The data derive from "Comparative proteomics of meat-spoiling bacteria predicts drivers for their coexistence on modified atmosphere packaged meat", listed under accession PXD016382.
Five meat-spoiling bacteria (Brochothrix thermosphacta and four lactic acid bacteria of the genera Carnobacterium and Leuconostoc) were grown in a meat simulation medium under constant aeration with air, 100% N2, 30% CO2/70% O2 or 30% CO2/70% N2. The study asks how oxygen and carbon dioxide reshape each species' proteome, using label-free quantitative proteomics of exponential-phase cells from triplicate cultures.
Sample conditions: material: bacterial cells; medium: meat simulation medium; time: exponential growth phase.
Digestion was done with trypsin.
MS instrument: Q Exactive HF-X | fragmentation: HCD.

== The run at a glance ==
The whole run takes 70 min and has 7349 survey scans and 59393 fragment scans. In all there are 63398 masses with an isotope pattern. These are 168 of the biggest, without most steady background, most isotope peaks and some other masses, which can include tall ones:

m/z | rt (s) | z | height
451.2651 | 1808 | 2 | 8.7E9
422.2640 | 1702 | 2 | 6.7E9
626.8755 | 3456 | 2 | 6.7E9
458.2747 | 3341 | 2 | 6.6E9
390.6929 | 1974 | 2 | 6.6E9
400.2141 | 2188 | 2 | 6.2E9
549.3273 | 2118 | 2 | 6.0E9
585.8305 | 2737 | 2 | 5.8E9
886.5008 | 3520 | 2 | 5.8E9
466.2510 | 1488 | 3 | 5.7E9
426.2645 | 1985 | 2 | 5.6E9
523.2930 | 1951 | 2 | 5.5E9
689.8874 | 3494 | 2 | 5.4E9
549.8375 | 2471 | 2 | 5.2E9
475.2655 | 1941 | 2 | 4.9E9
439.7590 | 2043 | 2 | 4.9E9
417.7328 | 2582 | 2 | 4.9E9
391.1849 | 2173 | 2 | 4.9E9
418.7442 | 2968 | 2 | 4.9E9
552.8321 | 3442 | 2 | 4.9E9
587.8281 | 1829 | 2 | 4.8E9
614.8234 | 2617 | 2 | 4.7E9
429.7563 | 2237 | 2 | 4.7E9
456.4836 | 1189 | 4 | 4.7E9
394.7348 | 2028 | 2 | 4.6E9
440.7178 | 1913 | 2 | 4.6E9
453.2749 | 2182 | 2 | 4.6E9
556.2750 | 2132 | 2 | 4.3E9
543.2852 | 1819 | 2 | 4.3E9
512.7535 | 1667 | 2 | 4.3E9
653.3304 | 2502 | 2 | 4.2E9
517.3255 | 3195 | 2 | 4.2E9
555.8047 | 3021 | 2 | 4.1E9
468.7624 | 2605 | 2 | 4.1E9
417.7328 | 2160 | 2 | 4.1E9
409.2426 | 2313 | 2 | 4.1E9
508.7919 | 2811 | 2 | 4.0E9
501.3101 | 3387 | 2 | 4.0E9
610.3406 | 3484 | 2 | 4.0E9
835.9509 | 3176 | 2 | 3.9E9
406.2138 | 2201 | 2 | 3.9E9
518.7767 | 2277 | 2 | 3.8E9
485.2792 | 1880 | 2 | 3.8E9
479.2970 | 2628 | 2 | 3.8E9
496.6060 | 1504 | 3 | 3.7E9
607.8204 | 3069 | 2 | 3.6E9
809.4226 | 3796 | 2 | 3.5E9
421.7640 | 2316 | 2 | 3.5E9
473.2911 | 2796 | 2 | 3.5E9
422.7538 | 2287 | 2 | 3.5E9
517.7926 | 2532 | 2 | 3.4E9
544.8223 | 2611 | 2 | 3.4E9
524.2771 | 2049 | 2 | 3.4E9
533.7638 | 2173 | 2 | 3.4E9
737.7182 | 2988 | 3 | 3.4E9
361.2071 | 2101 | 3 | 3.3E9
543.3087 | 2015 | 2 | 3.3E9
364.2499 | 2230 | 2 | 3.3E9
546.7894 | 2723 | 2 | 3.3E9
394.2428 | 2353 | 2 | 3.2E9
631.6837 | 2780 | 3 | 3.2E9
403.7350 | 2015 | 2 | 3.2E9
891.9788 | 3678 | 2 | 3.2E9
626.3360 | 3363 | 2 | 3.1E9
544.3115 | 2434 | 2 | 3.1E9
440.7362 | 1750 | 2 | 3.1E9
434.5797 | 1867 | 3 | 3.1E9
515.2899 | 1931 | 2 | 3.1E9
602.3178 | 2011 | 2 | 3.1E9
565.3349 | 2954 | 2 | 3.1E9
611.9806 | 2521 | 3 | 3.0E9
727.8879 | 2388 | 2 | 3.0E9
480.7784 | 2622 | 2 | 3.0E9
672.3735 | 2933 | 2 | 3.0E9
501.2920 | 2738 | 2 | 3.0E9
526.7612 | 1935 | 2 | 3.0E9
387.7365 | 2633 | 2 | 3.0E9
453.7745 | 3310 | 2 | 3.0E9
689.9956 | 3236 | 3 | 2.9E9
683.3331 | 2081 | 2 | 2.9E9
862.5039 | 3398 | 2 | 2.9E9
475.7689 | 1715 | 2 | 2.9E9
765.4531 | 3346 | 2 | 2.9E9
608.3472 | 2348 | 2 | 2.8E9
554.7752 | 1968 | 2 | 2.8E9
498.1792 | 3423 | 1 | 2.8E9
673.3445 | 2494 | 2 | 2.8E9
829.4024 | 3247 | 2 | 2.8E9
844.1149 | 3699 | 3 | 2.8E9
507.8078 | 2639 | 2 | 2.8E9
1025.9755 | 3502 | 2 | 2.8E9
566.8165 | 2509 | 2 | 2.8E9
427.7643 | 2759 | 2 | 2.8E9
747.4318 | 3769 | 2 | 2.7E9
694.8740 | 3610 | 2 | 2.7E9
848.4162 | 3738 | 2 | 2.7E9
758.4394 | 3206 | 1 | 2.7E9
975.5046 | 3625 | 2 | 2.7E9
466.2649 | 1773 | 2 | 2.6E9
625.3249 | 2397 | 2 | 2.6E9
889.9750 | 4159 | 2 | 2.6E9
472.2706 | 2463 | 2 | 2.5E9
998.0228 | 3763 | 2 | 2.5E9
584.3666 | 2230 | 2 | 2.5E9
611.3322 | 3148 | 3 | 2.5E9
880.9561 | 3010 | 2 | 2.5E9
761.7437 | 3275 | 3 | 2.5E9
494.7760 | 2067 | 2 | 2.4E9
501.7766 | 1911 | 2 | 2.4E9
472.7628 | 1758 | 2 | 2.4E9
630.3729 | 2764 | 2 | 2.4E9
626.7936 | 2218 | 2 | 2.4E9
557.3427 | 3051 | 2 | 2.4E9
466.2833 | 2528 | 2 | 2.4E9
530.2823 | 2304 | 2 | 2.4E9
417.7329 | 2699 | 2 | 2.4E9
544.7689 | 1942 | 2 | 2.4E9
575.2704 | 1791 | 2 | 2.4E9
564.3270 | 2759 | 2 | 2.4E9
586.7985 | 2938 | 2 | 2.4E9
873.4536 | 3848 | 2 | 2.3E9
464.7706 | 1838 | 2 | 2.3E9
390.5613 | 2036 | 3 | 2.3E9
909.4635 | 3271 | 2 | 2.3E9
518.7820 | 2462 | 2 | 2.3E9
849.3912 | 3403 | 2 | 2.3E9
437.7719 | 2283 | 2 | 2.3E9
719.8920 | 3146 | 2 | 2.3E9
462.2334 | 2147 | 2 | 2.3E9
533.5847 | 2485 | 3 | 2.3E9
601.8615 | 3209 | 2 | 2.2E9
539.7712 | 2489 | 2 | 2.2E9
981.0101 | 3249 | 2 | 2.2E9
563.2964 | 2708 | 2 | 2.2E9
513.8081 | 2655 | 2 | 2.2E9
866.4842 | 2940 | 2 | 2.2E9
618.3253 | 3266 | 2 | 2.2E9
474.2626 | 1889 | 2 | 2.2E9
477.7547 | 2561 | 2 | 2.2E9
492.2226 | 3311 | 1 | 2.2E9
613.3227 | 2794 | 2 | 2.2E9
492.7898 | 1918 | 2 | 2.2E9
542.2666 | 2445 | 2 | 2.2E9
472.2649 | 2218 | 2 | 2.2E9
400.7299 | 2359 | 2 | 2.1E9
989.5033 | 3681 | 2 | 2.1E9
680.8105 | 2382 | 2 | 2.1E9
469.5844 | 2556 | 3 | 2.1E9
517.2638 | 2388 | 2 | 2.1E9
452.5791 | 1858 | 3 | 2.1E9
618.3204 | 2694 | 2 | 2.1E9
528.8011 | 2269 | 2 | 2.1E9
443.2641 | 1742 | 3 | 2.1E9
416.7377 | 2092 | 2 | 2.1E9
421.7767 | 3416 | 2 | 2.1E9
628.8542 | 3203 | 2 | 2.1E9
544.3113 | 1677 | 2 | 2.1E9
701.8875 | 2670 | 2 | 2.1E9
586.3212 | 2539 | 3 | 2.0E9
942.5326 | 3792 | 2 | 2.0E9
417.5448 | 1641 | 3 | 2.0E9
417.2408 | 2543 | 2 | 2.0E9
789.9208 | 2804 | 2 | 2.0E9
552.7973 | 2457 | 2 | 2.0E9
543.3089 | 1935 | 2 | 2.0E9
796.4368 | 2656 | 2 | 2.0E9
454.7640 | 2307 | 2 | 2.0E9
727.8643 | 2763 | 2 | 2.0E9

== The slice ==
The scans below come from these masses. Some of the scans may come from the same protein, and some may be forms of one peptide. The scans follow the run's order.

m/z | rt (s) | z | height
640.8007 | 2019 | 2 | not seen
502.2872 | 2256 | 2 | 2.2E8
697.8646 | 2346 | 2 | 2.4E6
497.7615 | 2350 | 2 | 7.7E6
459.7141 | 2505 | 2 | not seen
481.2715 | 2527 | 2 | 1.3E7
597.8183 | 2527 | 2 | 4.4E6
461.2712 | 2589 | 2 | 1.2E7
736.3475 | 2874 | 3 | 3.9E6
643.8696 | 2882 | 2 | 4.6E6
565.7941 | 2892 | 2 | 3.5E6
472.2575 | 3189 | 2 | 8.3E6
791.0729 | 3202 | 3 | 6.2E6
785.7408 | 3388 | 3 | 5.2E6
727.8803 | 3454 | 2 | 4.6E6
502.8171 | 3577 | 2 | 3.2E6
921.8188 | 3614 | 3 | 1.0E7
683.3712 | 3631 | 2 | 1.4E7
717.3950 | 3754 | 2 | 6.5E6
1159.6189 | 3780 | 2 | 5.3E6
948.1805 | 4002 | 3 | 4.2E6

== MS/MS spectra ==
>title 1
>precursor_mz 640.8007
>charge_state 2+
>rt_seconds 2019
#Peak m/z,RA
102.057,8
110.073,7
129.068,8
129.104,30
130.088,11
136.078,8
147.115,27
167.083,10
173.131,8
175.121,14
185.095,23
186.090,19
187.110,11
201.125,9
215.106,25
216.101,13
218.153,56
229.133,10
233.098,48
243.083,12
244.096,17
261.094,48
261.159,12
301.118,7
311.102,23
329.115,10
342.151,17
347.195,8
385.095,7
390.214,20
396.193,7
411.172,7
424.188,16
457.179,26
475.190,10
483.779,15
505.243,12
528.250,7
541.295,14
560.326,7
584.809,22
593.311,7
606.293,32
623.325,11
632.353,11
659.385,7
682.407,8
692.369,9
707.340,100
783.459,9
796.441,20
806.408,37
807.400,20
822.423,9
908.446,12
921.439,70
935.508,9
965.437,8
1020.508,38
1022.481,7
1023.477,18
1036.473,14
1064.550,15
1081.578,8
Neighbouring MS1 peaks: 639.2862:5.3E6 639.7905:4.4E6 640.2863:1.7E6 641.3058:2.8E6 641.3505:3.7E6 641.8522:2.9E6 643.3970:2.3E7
Ions assigned: a1 at 102.06, y1 at 175.12, int VD-CO at 187.11, int VD at 215.11, int SQ at 216.10, a2 at 233.10, b2-H2O at 243.08, b2 at 261.09, b3-H2O at 342.15, y3 at 390.21, b4-H2O at 457.18, b4 at 475.19, y4 at 505.24, y5 at 606.29, y6 at 707.34, y7 at 806.41, y8 at 921.44, y9 at 1020.51
Best candidate: EMVDVTTDSQR (0.99)
Probable co-eluting peptide: LSDGLHQAIEAK/2 at m/z 641.35, with y1 at 147.12, b2 at 201.13, y2 at 218.15, y3 at 347.20, b6 at 623.33, y6 at 659.39, y7 at 796.44, b8 at 822.42, b9 at 935.51, b10 at 1064.55, y10 at 1081.58

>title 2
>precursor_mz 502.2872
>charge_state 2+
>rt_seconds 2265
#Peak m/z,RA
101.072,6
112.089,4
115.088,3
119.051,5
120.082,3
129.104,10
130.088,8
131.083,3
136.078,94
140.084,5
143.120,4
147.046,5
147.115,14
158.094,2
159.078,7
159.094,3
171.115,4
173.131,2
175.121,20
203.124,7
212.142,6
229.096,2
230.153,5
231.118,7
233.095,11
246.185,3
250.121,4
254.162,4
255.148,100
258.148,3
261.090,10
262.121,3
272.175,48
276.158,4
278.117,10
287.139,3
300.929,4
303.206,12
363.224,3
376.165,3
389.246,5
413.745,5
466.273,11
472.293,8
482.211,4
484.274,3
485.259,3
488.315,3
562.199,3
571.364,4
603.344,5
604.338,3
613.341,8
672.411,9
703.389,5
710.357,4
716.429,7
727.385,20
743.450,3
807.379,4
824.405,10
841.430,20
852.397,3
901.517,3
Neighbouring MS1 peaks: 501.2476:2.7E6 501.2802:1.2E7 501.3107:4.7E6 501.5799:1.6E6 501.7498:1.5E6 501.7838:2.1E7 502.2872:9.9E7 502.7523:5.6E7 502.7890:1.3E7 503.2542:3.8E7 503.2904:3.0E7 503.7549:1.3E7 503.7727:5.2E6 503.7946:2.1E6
Ions assigned: imm(Q) at 101.07, y1-H2O at 129.10, y1-NH3 at 130.09, a2 at 131.08, y1 at 147.12, b2 at 159.08, y2-H2O at 258.15, y2 at 276.16, b3 at 287.14, y3 at 389.25, y7-H2O^2 at 413.75, y4 at 488.32, y5 at 603.34, y6 at 716.43, y8 at 901.52
Best candidate: TGQLDVIEK picked at isotope +1 (0.90)

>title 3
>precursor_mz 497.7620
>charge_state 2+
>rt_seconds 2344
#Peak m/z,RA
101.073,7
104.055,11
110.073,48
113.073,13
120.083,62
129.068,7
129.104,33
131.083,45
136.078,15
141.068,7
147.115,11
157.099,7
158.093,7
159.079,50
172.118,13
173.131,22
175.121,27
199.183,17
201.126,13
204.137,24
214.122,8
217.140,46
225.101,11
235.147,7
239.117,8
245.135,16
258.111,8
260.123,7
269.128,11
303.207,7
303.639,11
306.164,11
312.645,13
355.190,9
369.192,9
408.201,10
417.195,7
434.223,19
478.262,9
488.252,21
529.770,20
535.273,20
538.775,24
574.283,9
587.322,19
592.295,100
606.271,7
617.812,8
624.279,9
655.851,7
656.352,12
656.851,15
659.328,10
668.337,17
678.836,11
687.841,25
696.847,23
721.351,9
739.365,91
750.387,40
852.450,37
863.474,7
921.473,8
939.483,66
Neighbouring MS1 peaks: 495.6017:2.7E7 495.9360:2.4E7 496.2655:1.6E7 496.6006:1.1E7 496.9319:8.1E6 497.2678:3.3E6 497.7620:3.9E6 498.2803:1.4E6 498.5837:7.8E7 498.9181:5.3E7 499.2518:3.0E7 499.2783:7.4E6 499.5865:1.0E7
Ions assigned: imm(M) at 104.06, imm(Y) at 136.08, y1-NH3 at 158.09, y1 at 175.12, a2 at 217.14, b2 at 245.14, b3 at 408.20, y4 at 488.25, y5 at 587.32, y6 at 750.39, y7 at 863.47
Best candidate: MLYVSPER (0.99)
Probable co-eluting peptide: TGTGTHSLFGTQMR/3 at m/z 498.58, with b2 at 159.08, y2 at 306.16, y3 at 434.22, y4 at 535.27, y5 at 592.30, y6 at 739.37, y7 at 852.45, y8 at 939.48

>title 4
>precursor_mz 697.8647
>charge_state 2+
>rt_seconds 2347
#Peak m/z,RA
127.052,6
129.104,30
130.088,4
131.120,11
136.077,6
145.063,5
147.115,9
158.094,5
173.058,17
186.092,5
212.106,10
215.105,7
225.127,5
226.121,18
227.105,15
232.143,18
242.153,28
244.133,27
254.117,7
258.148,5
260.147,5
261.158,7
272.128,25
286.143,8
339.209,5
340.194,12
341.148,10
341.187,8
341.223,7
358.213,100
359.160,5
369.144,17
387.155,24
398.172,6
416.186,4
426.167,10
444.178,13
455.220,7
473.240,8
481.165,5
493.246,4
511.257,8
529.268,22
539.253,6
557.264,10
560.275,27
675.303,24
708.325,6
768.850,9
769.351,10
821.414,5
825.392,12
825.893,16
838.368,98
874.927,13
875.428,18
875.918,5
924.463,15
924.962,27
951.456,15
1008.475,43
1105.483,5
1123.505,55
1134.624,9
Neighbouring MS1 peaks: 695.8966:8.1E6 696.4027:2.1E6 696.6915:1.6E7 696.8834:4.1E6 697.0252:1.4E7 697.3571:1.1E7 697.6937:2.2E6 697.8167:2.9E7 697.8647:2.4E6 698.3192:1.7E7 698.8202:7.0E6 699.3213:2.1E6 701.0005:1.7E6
Ions assigned: y1-NH3 at 130.09, imm(Y) at 136.08, y1 at 147.12, y8 at 708.33, y9 at 821.41
Best candidate: YPQALISGDTGSGK picked at isotope +1 (0.50)

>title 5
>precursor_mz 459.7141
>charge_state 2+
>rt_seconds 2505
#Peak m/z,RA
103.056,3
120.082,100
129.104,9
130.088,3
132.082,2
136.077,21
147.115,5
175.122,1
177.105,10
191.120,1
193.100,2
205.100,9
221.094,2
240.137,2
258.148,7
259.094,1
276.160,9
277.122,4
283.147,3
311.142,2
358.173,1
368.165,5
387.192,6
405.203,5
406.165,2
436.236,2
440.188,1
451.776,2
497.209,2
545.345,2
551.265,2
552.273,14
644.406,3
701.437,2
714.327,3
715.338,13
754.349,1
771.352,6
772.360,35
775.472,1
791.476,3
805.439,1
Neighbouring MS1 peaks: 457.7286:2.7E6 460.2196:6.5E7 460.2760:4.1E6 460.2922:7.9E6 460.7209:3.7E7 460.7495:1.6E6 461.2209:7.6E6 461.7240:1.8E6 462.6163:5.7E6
Ions assigned: imm(F) at 120.08, imm(Y) at 136.08, y1 at 175.12, a2 at 177.11, int GY-CO at 193.10, b2 at 205.10, int GY at 221.09, b3 at 368.17, y3 at 436.24, y4 at 551.27, y5 at 714.33, y6 at 771.35
Best candidate: FGYDNFR (0.99)
Probable co-eluting peptide: FGYFEEK/2 at m/z 460.22, with y1 at 147.12, y2 at 276.16, y3 at 405.20, y4 at 552.27, y5 at 715.34, y6 at 772.36

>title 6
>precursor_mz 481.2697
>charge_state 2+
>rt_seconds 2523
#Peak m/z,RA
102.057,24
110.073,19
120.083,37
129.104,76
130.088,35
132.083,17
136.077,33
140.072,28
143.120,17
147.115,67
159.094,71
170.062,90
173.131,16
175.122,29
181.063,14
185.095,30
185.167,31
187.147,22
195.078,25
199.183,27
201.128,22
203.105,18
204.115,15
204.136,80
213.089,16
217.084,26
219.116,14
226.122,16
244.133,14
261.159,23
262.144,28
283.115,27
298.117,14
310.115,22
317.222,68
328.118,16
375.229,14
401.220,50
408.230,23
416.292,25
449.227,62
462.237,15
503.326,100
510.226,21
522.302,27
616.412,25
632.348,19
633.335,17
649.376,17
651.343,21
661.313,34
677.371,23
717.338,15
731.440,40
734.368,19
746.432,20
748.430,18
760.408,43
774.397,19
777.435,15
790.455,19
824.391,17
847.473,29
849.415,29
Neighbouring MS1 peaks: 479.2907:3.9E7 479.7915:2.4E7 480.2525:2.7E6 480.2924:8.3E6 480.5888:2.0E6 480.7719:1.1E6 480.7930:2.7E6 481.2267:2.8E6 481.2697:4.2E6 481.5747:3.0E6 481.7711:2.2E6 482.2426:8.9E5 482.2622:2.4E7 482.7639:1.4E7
Ions assigned: a1 at 102.06, y1-H2O at 129.10, y1-NH3 at 130.09, y1 at 147.12, a2 at 203.11, y2 at 204.14, b2-H2O at 213.09, y3 at 317.22, b3-H2O at 328.12, y8-NH3^2 at 408.23, y4 at 416.29, y5 at 503.33, y6 at 616.41, y7 at 731.44
Best candidate: ETDLSVLGK (0.99)

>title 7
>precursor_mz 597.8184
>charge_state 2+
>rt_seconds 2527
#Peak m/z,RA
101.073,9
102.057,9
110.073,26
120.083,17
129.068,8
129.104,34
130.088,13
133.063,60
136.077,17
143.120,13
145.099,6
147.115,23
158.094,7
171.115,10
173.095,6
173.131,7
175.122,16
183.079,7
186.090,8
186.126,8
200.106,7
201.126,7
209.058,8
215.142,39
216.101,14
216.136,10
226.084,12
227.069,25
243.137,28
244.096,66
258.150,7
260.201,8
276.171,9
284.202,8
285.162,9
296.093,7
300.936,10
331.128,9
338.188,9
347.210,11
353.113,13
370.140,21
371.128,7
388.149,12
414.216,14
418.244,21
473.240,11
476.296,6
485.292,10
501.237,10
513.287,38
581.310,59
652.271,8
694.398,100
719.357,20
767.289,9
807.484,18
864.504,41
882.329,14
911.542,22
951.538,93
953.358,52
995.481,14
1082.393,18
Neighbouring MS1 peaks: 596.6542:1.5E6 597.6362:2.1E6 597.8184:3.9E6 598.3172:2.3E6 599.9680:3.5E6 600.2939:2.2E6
Ions assigned: imm(Q) at 101.07, imm(Y) at 136.08, int GI-CO at 143.12, int AT-CO at 145.10, y1-NH3 at 158.09, int GI at 171.12, int AT at 173.10, y1 at 175.12, a2 at 216.10, b2-H2O at 226.08, b2-NH3 at 227.07, b2 at 244.10, int SGI at 258.15, y2 at 276.17, int GII at 284.20, b3 at 331.13, y3 at 347.21, b4-H2O at 370.14, b4-NH3 at 371.13, b4 at 388.15, y4 at 418.24, a5 at 473.24, b5 at 501.24, y5 at 581.31, y6 at 694.40, y7 at 807.48, y8 at 864.50, y9 at 951.54
Best candidate: DQSGIIYAATR (0.99)

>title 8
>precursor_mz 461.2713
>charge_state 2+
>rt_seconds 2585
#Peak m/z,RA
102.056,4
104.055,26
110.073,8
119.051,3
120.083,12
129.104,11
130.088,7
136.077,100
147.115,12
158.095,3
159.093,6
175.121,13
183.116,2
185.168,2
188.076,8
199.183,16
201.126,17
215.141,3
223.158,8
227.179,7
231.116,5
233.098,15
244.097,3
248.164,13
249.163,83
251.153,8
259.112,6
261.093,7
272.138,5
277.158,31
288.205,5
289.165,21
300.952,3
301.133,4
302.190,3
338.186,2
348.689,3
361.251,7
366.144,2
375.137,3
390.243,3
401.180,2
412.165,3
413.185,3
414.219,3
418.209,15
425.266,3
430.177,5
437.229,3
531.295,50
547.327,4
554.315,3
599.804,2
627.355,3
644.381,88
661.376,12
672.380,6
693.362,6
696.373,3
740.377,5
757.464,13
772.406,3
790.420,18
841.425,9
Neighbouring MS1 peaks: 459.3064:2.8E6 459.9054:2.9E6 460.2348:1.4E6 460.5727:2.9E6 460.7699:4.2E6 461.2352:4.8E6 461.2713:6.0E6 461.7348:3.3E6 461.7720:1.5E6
Ions assigned: none made
Best candidate: not identified

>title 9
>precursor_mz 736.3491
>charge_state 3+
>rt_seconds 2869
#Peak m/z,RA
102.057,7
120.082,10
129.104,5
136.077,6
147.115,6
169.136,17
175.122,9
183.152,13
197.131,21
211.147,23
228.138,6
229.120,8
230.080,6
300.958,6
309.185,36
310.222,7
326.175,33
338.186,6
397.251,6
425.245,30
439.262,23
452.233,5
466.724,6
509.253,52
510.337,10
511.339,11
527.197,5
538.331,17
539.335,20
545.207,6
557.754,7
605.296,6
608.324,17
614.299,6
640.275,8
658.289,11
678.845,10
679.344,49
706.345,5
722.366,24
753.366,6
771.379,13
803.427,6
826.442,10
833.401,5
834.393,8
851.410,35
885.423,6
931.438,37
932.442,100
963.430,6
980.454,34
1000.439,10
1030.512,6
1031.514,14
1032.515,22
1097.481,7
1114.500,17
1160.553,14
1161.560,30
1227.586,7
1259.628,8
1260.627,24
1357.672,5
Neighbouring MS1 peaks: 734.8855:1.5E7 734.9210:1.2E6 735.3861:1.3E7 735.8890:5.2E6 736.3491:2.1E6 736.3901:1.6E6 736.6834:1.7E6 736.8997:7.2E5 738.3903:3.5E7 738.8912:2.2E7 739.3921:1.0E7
Ions assigned: a1 at 102.06, imm(Y) at 136.08, y1 at 175.12, y2 at 338.19, y3 at 452.23, y4 at 509.25, b4-H2O at 527.20, b4 at 545.21, b9^2 at 557.75, b10-H2O^2 at 605.30, y5 at 608.32, b10^2 at 614.30, b5-H2O at 640.28, b5 at 658.29, y6 at 722.37, b6-H2O at 753.37, b6 at 771.38, y7-H2O at 833.40, y7-NH3 at 834.39, y7 at 851.41, b7 at 885.42, y8-NH3 at 963.43, y8 at 980.45, b8 at 1000.44, b9-NH3 at 1097.48, b9 at 1114.50, b10 at 1227.59
Best candidate: EYHDLLNDNLEENVGNYR (0.99)
Probable co-eluting peptide: IPVEVPESEWAGR/2 at m/z 734.89, with b2 at 211.15, b4 at 439.26, b5 at 538.33, y8 at 931.44, y9 at 1030.51

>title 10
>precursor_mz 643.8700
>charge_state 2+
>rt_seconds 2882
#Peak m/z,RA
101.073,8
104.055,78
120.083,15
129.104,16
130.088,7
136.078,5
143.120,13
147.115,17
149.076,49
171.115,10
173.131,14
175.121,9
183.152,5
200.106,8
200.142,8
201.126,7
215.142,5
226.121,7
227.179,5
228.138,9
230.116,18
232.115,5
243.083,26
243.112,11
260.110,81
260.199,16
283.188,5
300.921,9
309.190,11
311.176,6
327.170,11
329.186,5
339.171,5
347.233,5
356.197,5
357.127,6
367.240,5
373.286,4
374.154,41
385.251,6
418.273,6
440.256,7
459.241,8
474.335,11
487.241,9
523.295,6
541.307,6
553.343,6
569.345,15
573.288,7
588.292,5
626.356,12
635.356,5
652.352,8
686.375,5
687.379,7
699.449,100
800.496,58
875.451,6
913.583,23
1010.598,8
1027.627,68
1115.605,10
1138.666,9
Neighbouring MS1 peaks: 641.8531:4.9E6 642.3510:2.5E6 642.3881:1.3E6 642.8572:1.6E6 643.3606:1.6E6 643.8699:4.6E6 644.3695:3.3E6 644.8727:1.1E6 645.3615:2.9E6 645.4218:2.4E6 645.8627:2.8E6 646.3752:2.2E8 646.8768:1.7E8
Ions assigned: imm(Q) at 101.07, imm(M) at 104.06, y1-H2O at 129.10, y1-NH3 at 130.09, y1 at 147.12, int NL-CO at 200.14, int LT at 215.14, int PQ at 226.12, int IL at 227.18, int NL at 228.14, int QT at 230.12, a2 at 232.12, b2-NH3 at 243.08, int QN at 243.11, b2 at 260.11, y2 at 260.20, int NLT-H2O at 311.18, int TPQ at 327.17, int NLT at 329.19, int QNL at 356.20, b3-NH3 at 357.13, y3 at 373.29, b3 at 374.15, int LTPQ at 440.26, a4 at 459.24, y4 at 474.34, b4 at 487.24, int PQTIL at 553.34, y10-H2O^2 at 569.35, b5 at 588.29, precursor-NH3^2 at 635.36, y6 at 699.45, y7 at 800.50, y8 at 913.58, y9-NH3 at 1010.60, y9 at 1027.63, y10-NH3 at 1138.67
Best candidate: MQNLTPQTILK (0.99)

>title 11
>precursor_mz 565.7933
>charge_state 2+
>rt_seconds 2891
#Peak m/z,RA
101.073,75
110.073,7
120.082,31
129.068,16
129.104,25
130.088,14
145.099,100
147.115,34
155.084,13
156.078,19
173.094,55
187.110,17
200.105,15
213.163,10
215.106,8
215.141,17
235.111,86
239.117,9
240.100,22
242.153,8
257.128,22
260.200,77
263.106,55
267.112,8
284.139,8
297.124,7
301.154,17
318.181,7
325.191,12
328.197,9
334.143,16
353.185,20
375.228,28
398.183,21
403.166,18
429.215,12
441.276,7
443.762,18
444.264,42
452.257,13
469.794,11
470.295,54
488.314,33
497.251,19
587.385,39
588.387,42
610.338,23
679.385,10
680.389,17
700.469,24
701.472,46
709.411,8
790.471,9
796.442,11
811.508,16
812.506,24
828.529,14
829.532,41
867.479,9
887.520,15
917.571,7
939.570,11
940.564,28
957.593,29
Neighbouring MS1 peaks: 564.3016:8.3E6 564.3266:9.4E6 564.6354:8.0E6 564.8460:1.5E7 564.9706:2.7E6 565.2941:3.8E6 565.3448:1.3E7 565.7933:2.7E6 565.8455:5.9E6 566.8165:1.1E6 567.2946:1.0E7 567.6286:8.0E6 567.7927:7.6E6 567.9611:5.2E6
Ions assigned: imm(Q) at 101.07, imm(H) at 110.07, imm(F) at 120.08, y1 at 156.08, a2 at 235.11, b2 at 263.11, y2-NH3 at 267.11, y2 at 284.14, b3 at 334.14, y3 at 398.18, b4-H2O at 403.17, y4 at 497.25, y5 at 610.34, y6 at 709.41, y7 at 796.44, y8 at 867.48
Best candidate: DFASVIVNQH picked at isotope +1 (0.99)

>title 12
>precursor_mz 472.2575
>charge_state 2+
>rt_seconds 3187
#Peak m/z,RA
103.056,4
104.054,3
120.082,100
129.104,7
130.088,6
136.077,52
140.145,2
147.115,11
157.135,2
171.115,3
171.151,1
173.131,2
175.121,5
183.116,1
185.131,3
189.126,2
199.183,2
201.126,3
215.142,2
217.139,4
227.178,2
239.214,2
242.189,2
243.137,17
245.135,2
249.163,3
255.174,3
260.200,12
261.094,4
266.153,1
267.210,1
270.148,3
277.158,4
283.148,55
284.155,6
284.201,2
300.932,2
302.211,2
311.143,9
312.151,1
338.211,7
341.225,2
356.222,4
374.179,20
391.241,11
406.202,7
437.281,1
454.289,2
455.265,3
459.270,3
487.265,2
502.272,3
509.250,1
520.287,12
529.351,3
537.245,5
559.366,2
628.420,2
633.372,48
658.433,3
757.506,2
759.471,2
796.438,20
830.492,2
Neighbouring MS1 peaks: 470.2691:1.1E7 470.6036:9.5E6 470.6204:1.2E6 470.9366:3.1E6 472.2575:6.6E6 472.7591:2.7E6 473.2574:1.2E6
Ions assigned: imm(M) at 104.05, imm(F) at 120.08, y1-H2O at 129.10, y1-NH3 at 130.09, imm(Y) at 136.08, y1 at 147.12, int LE-CO at 215.14, int MI-CO at 217.14, y2-H2O at 242.19, int LE at 243.14, int MI at 245.14, int YL-CO at 249.16, y2 at 260.20, int EM at 261.09, int YL at 277.16, a2 at 283.15, b2 at 311.14, int LEM at 374.18, y3 at 391.24, int YLE at 406.20, int LEMI at 487.27, y4-H2O at 502.27, y4 at 520.29, int YLEM at 537.25, y5 at 633.37, y6 at 796.44
Best candidate: FYLEMIK (0.99)

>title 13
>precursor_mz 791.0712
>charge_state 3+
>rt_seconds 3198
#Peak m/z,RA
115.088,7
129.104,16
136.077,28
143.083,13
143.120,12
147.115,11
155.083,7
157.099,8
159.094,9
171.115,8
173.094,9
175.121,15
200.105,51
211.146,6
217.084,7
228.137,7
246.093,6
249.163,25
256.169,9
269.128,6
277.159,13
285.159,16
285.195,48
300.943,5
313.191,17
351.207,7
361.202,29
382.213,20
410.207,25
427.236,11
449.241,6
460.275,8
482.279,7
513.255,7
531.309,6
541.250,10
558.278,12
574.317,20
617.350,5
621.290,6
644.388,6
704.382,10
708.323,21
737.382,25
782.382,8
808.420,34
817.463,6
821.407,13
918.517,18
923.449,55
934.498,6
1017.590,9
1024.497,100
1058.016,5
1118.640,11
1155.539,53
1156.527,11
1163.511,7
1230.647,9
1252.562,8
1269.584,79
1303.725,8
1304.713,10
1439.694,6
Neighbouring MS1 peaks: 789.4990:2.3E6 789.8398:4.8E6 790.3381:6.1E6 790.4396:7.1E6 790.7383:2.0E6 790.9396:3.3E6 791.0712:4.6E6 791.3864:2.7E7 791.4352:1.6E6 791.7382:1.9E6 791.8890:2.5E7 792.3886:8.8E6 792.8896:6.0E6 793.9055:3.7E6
Ions assigned: a2 at 129.10, imm(Y) at 136.08, y1 at 147.12, b2 at 157.10, imm(W) at 159.09, b3 at 256.17, y5 at 449.24, y7 at 621.29, y8 at 708.32, y9 at 821.41, y10 at 934.50, y19^2 at 1058.02, y13 at 1230.65
Best candidate: GVVWDYEKYPQALISGDTGSGK picked at isotope +1 (0.90)

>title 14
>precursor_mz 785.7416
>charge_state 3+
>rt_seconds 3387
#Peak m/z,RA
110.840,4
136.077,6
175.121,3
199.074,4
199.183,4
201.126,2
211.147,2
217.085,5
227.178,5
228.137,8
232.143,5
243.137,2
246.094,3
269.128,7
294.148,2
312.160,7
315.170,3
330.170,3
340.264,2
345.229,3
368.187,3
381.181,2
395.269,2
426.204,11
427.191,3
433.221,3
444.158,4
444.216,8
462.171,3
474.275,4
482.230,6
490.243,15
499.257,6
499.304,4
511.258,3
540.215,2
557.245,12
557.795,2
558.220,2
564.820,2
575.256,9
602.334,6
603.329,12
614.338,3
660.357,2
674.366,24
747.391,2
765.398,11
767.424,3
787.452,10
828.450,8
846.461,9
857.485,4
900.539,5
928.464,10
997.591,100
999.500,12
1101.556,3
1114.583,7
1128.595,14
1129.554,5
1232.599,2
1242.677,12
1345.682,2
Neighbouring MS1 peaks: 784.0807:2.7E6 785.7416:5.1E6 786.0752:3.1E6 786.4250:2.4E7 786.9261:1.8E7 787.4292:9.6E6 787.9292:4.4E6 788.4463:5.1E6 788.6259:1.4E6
Ions assigned: imm(Y) at 136.08, y1 at 175.12, y2 at 232.14, int PGN at 269.13, y3 at 345.23, y4 at 474.28, int PGNIE at 511.26, b10^2 at 557.80, y5 at 602.33, b11^2 at 614.34, b5 at 660.36, b6 at 747.39, y6 at 765.40, b7-H2O at 828.45, b7 at 846.46, y7 at 928.46, y8 at 999.50, b10 at 1114.58
Best candidate: FVIHYSVPGNIEAYYQEIGR (0.99)
Probable co-eluting peptide: ESINMPLIALGGSNR/2 at m/z 786.42, with b2 at 217.09, b3 at 330.17, y4 at 433.22, b4 at 444.22, y5 at 490.24, b5 at 575.26, y6 at 603.33, y7 at 674.37, y8 at 787.45, y9 at 900.54, y10 at 997.59, y12 at 1242.68

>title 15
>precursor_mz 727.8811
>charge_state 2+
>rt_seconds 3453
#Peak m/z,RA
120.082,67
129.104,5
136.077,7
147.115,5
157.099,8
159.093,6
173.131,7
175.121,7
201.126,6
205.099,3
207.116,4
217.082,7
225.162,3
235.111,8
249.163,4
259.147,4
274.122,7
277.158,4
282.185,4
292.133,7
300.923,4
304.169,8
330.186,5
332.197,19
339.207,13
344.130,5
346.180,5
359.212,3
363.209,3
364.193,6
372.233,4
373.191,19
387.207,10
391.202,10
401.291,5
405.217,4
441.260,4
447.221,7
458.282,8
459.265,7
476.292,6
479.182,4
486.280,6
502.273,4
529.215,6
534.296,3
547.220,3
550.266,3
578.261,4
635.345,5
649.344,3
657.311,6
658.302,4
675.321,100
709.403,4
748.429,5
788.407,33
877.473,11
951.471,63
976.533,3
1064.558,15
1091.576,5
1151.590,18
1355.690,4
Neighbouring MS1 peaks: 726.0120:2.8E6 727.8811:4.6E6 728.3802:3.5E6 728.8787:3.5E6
Ions assigned: imm(F) at 120.08, a2 at 129.10, imm(Y) at 136.08, y1 at 147.12, b2 at 157.10, int SI-CO at 173.13, int SI at 201.13, int GF at 205.10, int FS-CO at 207.12, int FS at 235.11, int IY-CO at 249.16, int GFS-H2O at 274.12, int IY at 277.16, int GFS at 292.13, b3 at 304.17, y3 at 332.20, int PMD at 344.13, int SIY-H2O at 346.18, a4 at 363.21, int SIY at 364.19, b4-H2O at 373.19, b4 at 391.20, int GFSI at 405.22, y4 at 447.22, b5-H2O at 486.28, int PMDGQ at 529.22, y5 at 578.26, b6-H2O at 649.34, y6-H2O at 657.31, y6 at 675.32, y7 at 788.41, y8 at 951.47, y9 at 1064.56, y10 at 1151.59, y12 at 1355.69
Best candidate: VGFSIYLPMDGQK (0.99)
Probable co-eluting peptide: TDFDVELTSAGTAK/2 at m/z 727.86, with b2 at 217.08, b4 at 479.18, y6 at 534.30, y7 at 635.35, y8 at 748.43, y9 at 877.47, y11 at 1091.58

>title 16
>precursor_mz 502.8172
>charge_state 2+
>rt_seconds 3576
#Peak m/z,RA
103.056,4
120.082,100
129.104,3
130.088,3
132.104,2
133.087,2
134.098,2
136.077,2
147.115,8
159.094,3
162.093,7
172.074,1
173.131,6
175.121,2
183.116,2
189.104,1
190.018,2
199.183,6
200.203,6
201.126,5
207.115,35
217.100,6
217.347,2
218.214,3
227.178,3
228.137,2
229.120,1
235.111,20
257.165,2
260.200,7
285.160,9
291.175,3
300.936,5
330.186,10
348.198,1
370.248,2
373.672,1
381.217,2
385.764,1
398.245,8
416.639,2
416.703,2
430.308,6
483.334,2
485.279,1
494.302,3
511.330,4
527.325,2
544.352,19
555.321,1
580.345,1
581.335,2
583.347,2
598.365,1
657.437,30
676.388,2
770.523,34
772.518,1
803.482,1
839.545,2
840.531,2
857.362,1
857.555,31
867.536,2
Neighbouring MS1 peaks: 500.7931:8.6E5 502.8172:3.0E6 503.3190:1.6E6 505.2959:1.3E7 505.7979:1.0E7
Ions assigned: imm(F) at 120.08, y1-H2O at 129.10, y1-NH3 at 130.09, y1 at 147.12, int NG at 172.07, int SL-CO at 173.13, int SL-H2O at 183.12, int LL-CO at 199.18, int SL at 201.13, a2 at 207.12, b2-H2O at 217.10, int LL at 227.18, int LN at 228.14, b2 at 235.11, y2 at 260.20, int LNG at 285.16, b3-H2O at 330.19, b3 at 348.20, y7^2 at 385.76, int LLNG at 398.25, y4 at 430.31, precursor-NH3^2 at 494.30, y5-NH3 at 527.33, y5 at 544.35, y6 at 657.44, y7 at 770.52, y8-H2O at 839.55, y8-NH3 at 840.53, y8 at 857.56
Best candidate: FSLLNGLIK (0.99)

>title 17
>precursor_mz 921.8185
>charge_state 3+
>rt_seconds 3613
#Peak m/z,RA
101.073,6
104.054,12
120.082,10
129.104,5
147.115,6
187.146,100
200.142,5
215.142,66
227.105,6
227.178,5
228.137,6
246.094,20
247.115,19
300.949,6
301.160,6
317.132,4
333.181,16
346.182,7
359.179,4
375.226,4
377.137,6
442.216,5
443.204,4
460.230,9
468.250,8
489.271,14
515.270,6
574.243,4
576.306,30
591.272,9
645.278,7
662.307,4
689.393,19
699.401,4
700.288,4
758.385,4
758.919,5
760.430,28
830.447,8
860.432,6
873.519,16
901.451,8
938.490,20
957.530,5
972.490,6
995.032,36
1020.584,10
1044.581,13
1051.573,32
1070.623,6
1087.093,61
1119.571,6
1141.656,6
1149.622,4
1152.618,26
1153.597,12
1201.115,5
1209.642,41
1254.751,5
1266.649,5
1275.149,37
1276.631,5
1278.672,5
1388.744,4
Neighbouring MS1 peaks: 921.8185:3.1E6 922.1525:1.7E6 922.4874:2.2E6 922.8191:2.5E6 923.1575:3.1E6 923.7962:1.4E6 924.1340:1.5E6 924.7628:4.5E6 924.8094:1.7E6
Ions assigned: imm(Q) at 101.07, imm(M) at 104.05, imm(F) at 120.08, y1-H2O at 129.10, y1 at 147.12, a2 at 187.15, b2 at 215.14, int IL at 227.18, int MN at 246.09, int NMA at 317.13, y3 at 333.18, b3 at 346.18, int LMN at 359.18, int MNM at 377.14, b4-H2O at 442.22, b4-NH3 at 443.20, b4 at 460.23, y5 at 489.27, b5-NH3 at 574.24, y6 at 576.31, b5 at 591.27, b6-NH3 at 645.28, b6 at 662.31, y7 at 689.39, int PQTDEE at 700.29, y8 at 760.43, y16^2 at 860.43, y9 at 873.52, y17^2 at 938.49, y18^2 at 995.03, y10 at 1020.58, b9 at 1044.58, y19^2 at 1051.57, y20^2 at 1087.09, y11 at 1149.62, y21^2 at 1152.62, y22-NH3^2 at 1201.12, y22^2 at 1209.64, y23-NH3^2 at 1266.65, y23^2 at 1275.15, y12 at 1278.67
Best candidate: TLMNMAILRPQTDEEFLAISGVGEK (0.99)

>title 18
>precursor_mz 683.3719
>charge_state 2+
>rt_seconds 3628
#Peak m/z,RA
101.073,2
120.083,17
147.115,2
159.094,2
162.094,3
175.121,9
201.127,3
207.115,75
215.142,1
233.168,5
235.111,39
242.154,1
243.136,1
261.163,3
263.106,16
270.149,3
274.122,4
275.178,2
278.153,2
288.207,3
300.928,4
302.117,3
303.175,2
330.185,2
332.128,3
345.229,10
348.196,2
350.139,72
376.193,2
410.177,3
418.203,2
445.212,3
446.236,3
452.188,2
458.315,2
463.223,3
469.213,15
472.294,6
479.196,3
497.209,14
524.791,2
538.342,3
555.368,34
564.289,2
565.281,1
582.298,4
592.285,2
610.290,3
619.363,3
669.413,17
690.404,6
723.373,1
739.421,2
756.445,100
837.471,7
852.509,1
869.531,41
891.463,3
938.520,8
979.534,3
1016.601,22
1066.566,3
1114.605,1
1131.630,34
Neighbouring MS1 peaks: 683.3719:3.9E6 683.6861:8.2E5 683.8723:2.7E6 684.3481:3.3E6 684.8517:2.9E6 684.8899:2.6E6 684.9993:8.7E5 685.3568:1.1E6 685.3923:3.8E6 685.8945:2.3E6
Ions assigned: imm(F) at 120.08, y1 at 175.12, int IS at 201.13, a2 at 207.12, int FI-CO at 233.17, b2 at 235.11, int FI at 261.16, int FD at 263.11, y2 at 288.21, int FIS-H2O at 330.19, b3-H2O at 332.13, y3 at 345.23, int FIS at 348.20, b3 at 350.14, int DFI at 376.19, int FDF at 410.18, y4 at 458.32, int DFIS at 463.22, a4 at 469.21, b4-H2O at 479.20, b4 at 497.21, y5-NH3 at 538.34, y5 at 555.37, a5 at 582.30, b5-H2O at 592.29, b5 at 610.29, y6 at 669.41, y7-NH3 at 739.42, y7 at 756.45, y8-NH3 at 852.51, y8 at 869.53, y9 at 1016.60, y10-NH3 at 1114.61, y10 at 1131.63
Best candidate: SFDFISNPLGLR (0.99)

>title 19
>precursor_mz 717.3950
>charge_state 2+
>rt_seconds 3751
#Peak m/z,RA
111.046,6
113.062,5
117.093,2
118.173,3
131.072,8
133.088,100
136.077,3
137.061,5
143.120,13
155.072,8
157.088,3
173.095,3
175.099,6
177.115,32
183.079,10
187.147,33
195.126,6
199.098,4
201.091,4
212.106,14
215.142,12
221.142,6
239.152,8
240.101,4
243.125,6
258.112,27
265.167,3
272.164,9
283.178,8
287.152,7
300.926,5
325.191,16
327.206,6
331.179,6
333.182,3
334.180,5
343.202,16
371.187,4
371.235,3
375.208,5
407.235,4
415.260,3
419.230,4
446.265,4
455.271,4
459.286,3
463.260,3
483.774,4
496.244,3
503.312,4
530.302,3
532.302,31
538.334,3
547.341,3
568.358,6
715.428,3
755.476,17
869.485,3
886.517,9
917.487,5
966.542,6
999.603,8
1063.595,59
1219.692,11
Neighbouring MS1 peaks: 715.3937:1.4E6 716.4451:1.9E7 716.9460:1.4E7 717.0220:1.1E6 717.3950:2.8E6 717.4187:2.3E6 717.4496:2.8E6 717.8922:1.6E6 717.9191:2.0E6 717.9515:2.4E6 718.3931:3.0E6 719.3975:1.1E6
Ions assigned: a2 at 173.10, b2-H2O at 183.08, b2 at 201.09, b3-H2O at 240.10, b3 at 258.11, int IPPF at 455.27, y8^2 at 483.77, y4 at 496.24, y9^2 at 532.30, int PPFLI at 568.36, int PPFLIF at 715.43, y7 at 869.49, y8 at 966.54, y9 at 1063.60
Best candidate: EAGIPPFLIFSDK (0.99)
Probable co-eluting peptide: TLGYLMPLVLDAK/2 at m/z 717.42, with b2 at 215.14, b3 at 272.16, y3 at 333.18, y4 at 446.27, y7 at 755.48, y8 at 886.52, y9 at 999.60, y11 at 1219.69

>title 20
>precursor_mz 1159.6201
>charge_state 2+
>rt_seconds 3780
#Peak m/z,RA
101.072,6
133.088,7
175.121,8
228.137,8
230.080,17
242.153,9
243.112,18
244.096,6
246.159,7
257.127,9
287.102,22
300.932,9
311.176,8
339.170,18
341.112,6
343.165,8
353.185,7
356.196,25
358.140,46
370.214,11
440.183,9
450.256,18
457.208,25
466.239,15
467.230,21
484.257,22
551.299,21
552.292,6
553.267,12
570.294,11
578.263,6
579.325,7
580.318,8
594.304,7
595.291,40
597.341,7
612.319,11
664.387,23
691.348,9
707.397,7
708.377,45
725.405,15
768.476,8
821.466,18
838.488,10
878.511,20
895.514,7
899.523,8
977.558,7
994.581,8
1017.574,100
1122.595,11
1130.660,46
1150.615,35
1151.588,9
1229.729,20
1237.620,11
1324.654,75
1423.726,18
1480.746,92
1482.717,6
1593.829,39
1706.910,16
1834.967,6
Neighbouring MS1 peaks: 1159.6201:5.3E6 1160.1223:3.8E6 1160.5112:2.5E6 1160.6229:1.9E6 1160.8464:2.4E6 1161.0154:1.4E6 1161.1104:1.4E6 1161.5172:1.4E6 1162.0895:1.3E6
Ions assigned: a1 at 101.07, y1 at 175.12, int NL at 228.14, int LQ at 242.15, b2 at 243.11, y2 at 246.16, int QQ at 257.13, b3-NH3 at 339.17, b3 at 356.20, int LQQ at 370.21, y4 at 450.26, b4-NH3 at 467.23, b4 at 484.26, y5 at 551.30, b5-H2O at 594.30, b5-NH3 at 595.29, b5 at 612.32, y6 at 664.39, b6-H2O at 707.40, b6-NH3 at 708.38, b6 at 725.41, b7-NH3 at 821.47, b7 at 838.49, y8 at 878.51, b8 at 895.51, b9-NH3 at 977.56, b9 at 994.58, y10 at 1122.60, precursor-H2O^2 at 1150.62, y11 at 1237.62, y12 at 1324.65, y13 at 1423.73, y14 at 1480.75, y15 at 1593.83, y16 at 1706.91, y17 at 1834.97
Best candidate: QNLQQLLGVSDEDTILTGFAR (0.99)

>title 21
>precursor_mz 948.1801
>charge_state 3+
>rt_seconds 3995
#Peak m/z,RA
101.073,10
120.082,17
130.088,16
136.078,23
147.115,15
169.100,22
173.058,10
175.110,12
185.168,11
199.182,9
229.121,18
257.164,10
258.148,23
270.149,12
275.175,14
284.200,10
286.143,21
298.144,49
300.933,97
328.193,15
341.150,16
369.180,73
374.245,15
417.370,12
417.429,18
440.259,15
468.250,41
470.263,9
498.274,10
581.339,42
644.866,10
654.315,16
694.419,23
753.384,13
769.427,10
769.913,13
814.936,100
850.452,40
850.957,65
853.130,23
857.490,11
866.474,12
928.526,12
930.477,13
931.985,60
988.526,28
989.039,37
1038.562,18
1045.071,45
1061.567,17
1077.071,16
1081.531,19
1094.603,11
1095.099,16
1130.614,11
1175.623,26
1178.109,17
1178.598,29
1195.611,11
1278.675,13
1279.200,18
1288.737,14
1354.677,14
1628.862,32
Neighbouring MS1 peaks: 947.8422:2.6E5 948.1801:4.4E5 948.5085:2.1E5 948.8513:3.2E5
Ions assigned: imm(Q) at 101.07, imm(F) at 120.08, y1-NH3 at 130.09, imm(Y) at 136.08, y1 at 147.12, b2 at 173.06, y2-H2O at 257.16, a3 at 258.15, y2 at 275.18, int AVL at 284.20, b3 at 286.14, int PAE at 298.14, int PQD at 341.15, int PAEA at 369.18, y3 at 374.25, int PAEAV at 468.25, int PAEAVL at 581.34, y10^2 at 644.87, b7 at 654.32, b8 at 753.38, y13^2 at 814.94, y14^2 at 850.45, y14^2 13C at 850.96, b9 at 866.47, y15^2 at 931.99, y16^2 at 988.53, y8 at 1038.56, y17^2 at 1045.07, y18^2 at 1094.60, y18^2 13C at 1095.10, y9 at 1175.62, y13 at 1628.86
Best candidate: DGLPAEAVLLYAPQDIHLQEFFVQK picked at isotope +1 (0.99)

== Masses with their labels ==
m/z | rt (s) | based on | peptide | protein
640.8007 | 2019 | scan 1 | EMVDVTTDSQR | recQ
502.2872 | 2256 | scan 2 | TGQLDVIEK picked at isotope +1 | recQ
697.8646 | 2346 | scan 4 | YPQALISGDTGSGK picked at isotope +1 (only a guess) | tadA, if the peptide is right
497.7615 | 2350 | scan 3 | MLYVSPER | recQ
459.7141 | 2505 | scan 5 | FGYDNFR | recQ
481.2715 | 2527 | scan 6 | ETDLSVLGK | tadA
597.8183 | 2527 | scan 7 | DQSGIIYAATR | recQ
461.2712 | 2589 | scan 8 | not assigned | -
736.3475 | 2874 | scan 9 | EYHDLLNDNLEENVGNYR | tadA
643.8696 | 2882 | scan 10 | MQNLTPQTILK | recQ
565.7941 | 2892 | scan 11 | DFASVIVNQH picked at isotope +1 | recQ
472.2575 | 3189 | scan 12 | FYLEMIK | tadA
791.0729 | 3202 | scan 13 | GVVWDYEKYPQALISGDTGSGK picked at isotope +1 | tadA
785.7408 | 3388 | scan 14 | FVIHYSVPGNIEAYYQEIGR | recQ
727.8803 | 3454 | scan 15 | VGFSIYLPMDGQK | tadA
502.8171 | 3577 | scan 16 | FSLLNGLIK | tadA
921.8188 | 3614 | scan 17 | TLMNMAILRPQTDEEFLAISGVGEK | recQ
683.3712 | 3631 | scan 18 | SFDFISNPLGLR | tadA
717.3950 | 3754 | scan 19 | EAGIPPFLIFSDK | recQ
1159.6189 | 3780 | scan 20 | QNLQQLLGVSDEDTILTGFAR | recQ
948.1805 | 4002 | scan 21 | DGLPAEAVLLYAPQDIHLQEFFVQK picked at isotope +1 | recQ

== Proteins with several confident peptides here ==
- Scans 1, 2, 3, 5, 7, 10, 11, 14, 17, 19, 20 and 21: 12 peptides of DNA helicase RecQ (recQ, A0A9Q3XT19). These scans cover residues 1-11, 14-29, 111-118, 184-204, 230-240, 301-320, 324-348, 403-413, 548-585 and 593-602 of its 602 residues.
- Scans 6, 9, 12, 13, 15, 16 and 18: 7 peptides of Flp pilus assembly complex ATPase component TadA (tadA, A0A9Q3SUE4). These scans cover residues 19-31, 64-75, 93-114, 119-127, 139-147, 169-175 and 179-196 of its 362 residues. Scan 4 may belong here too.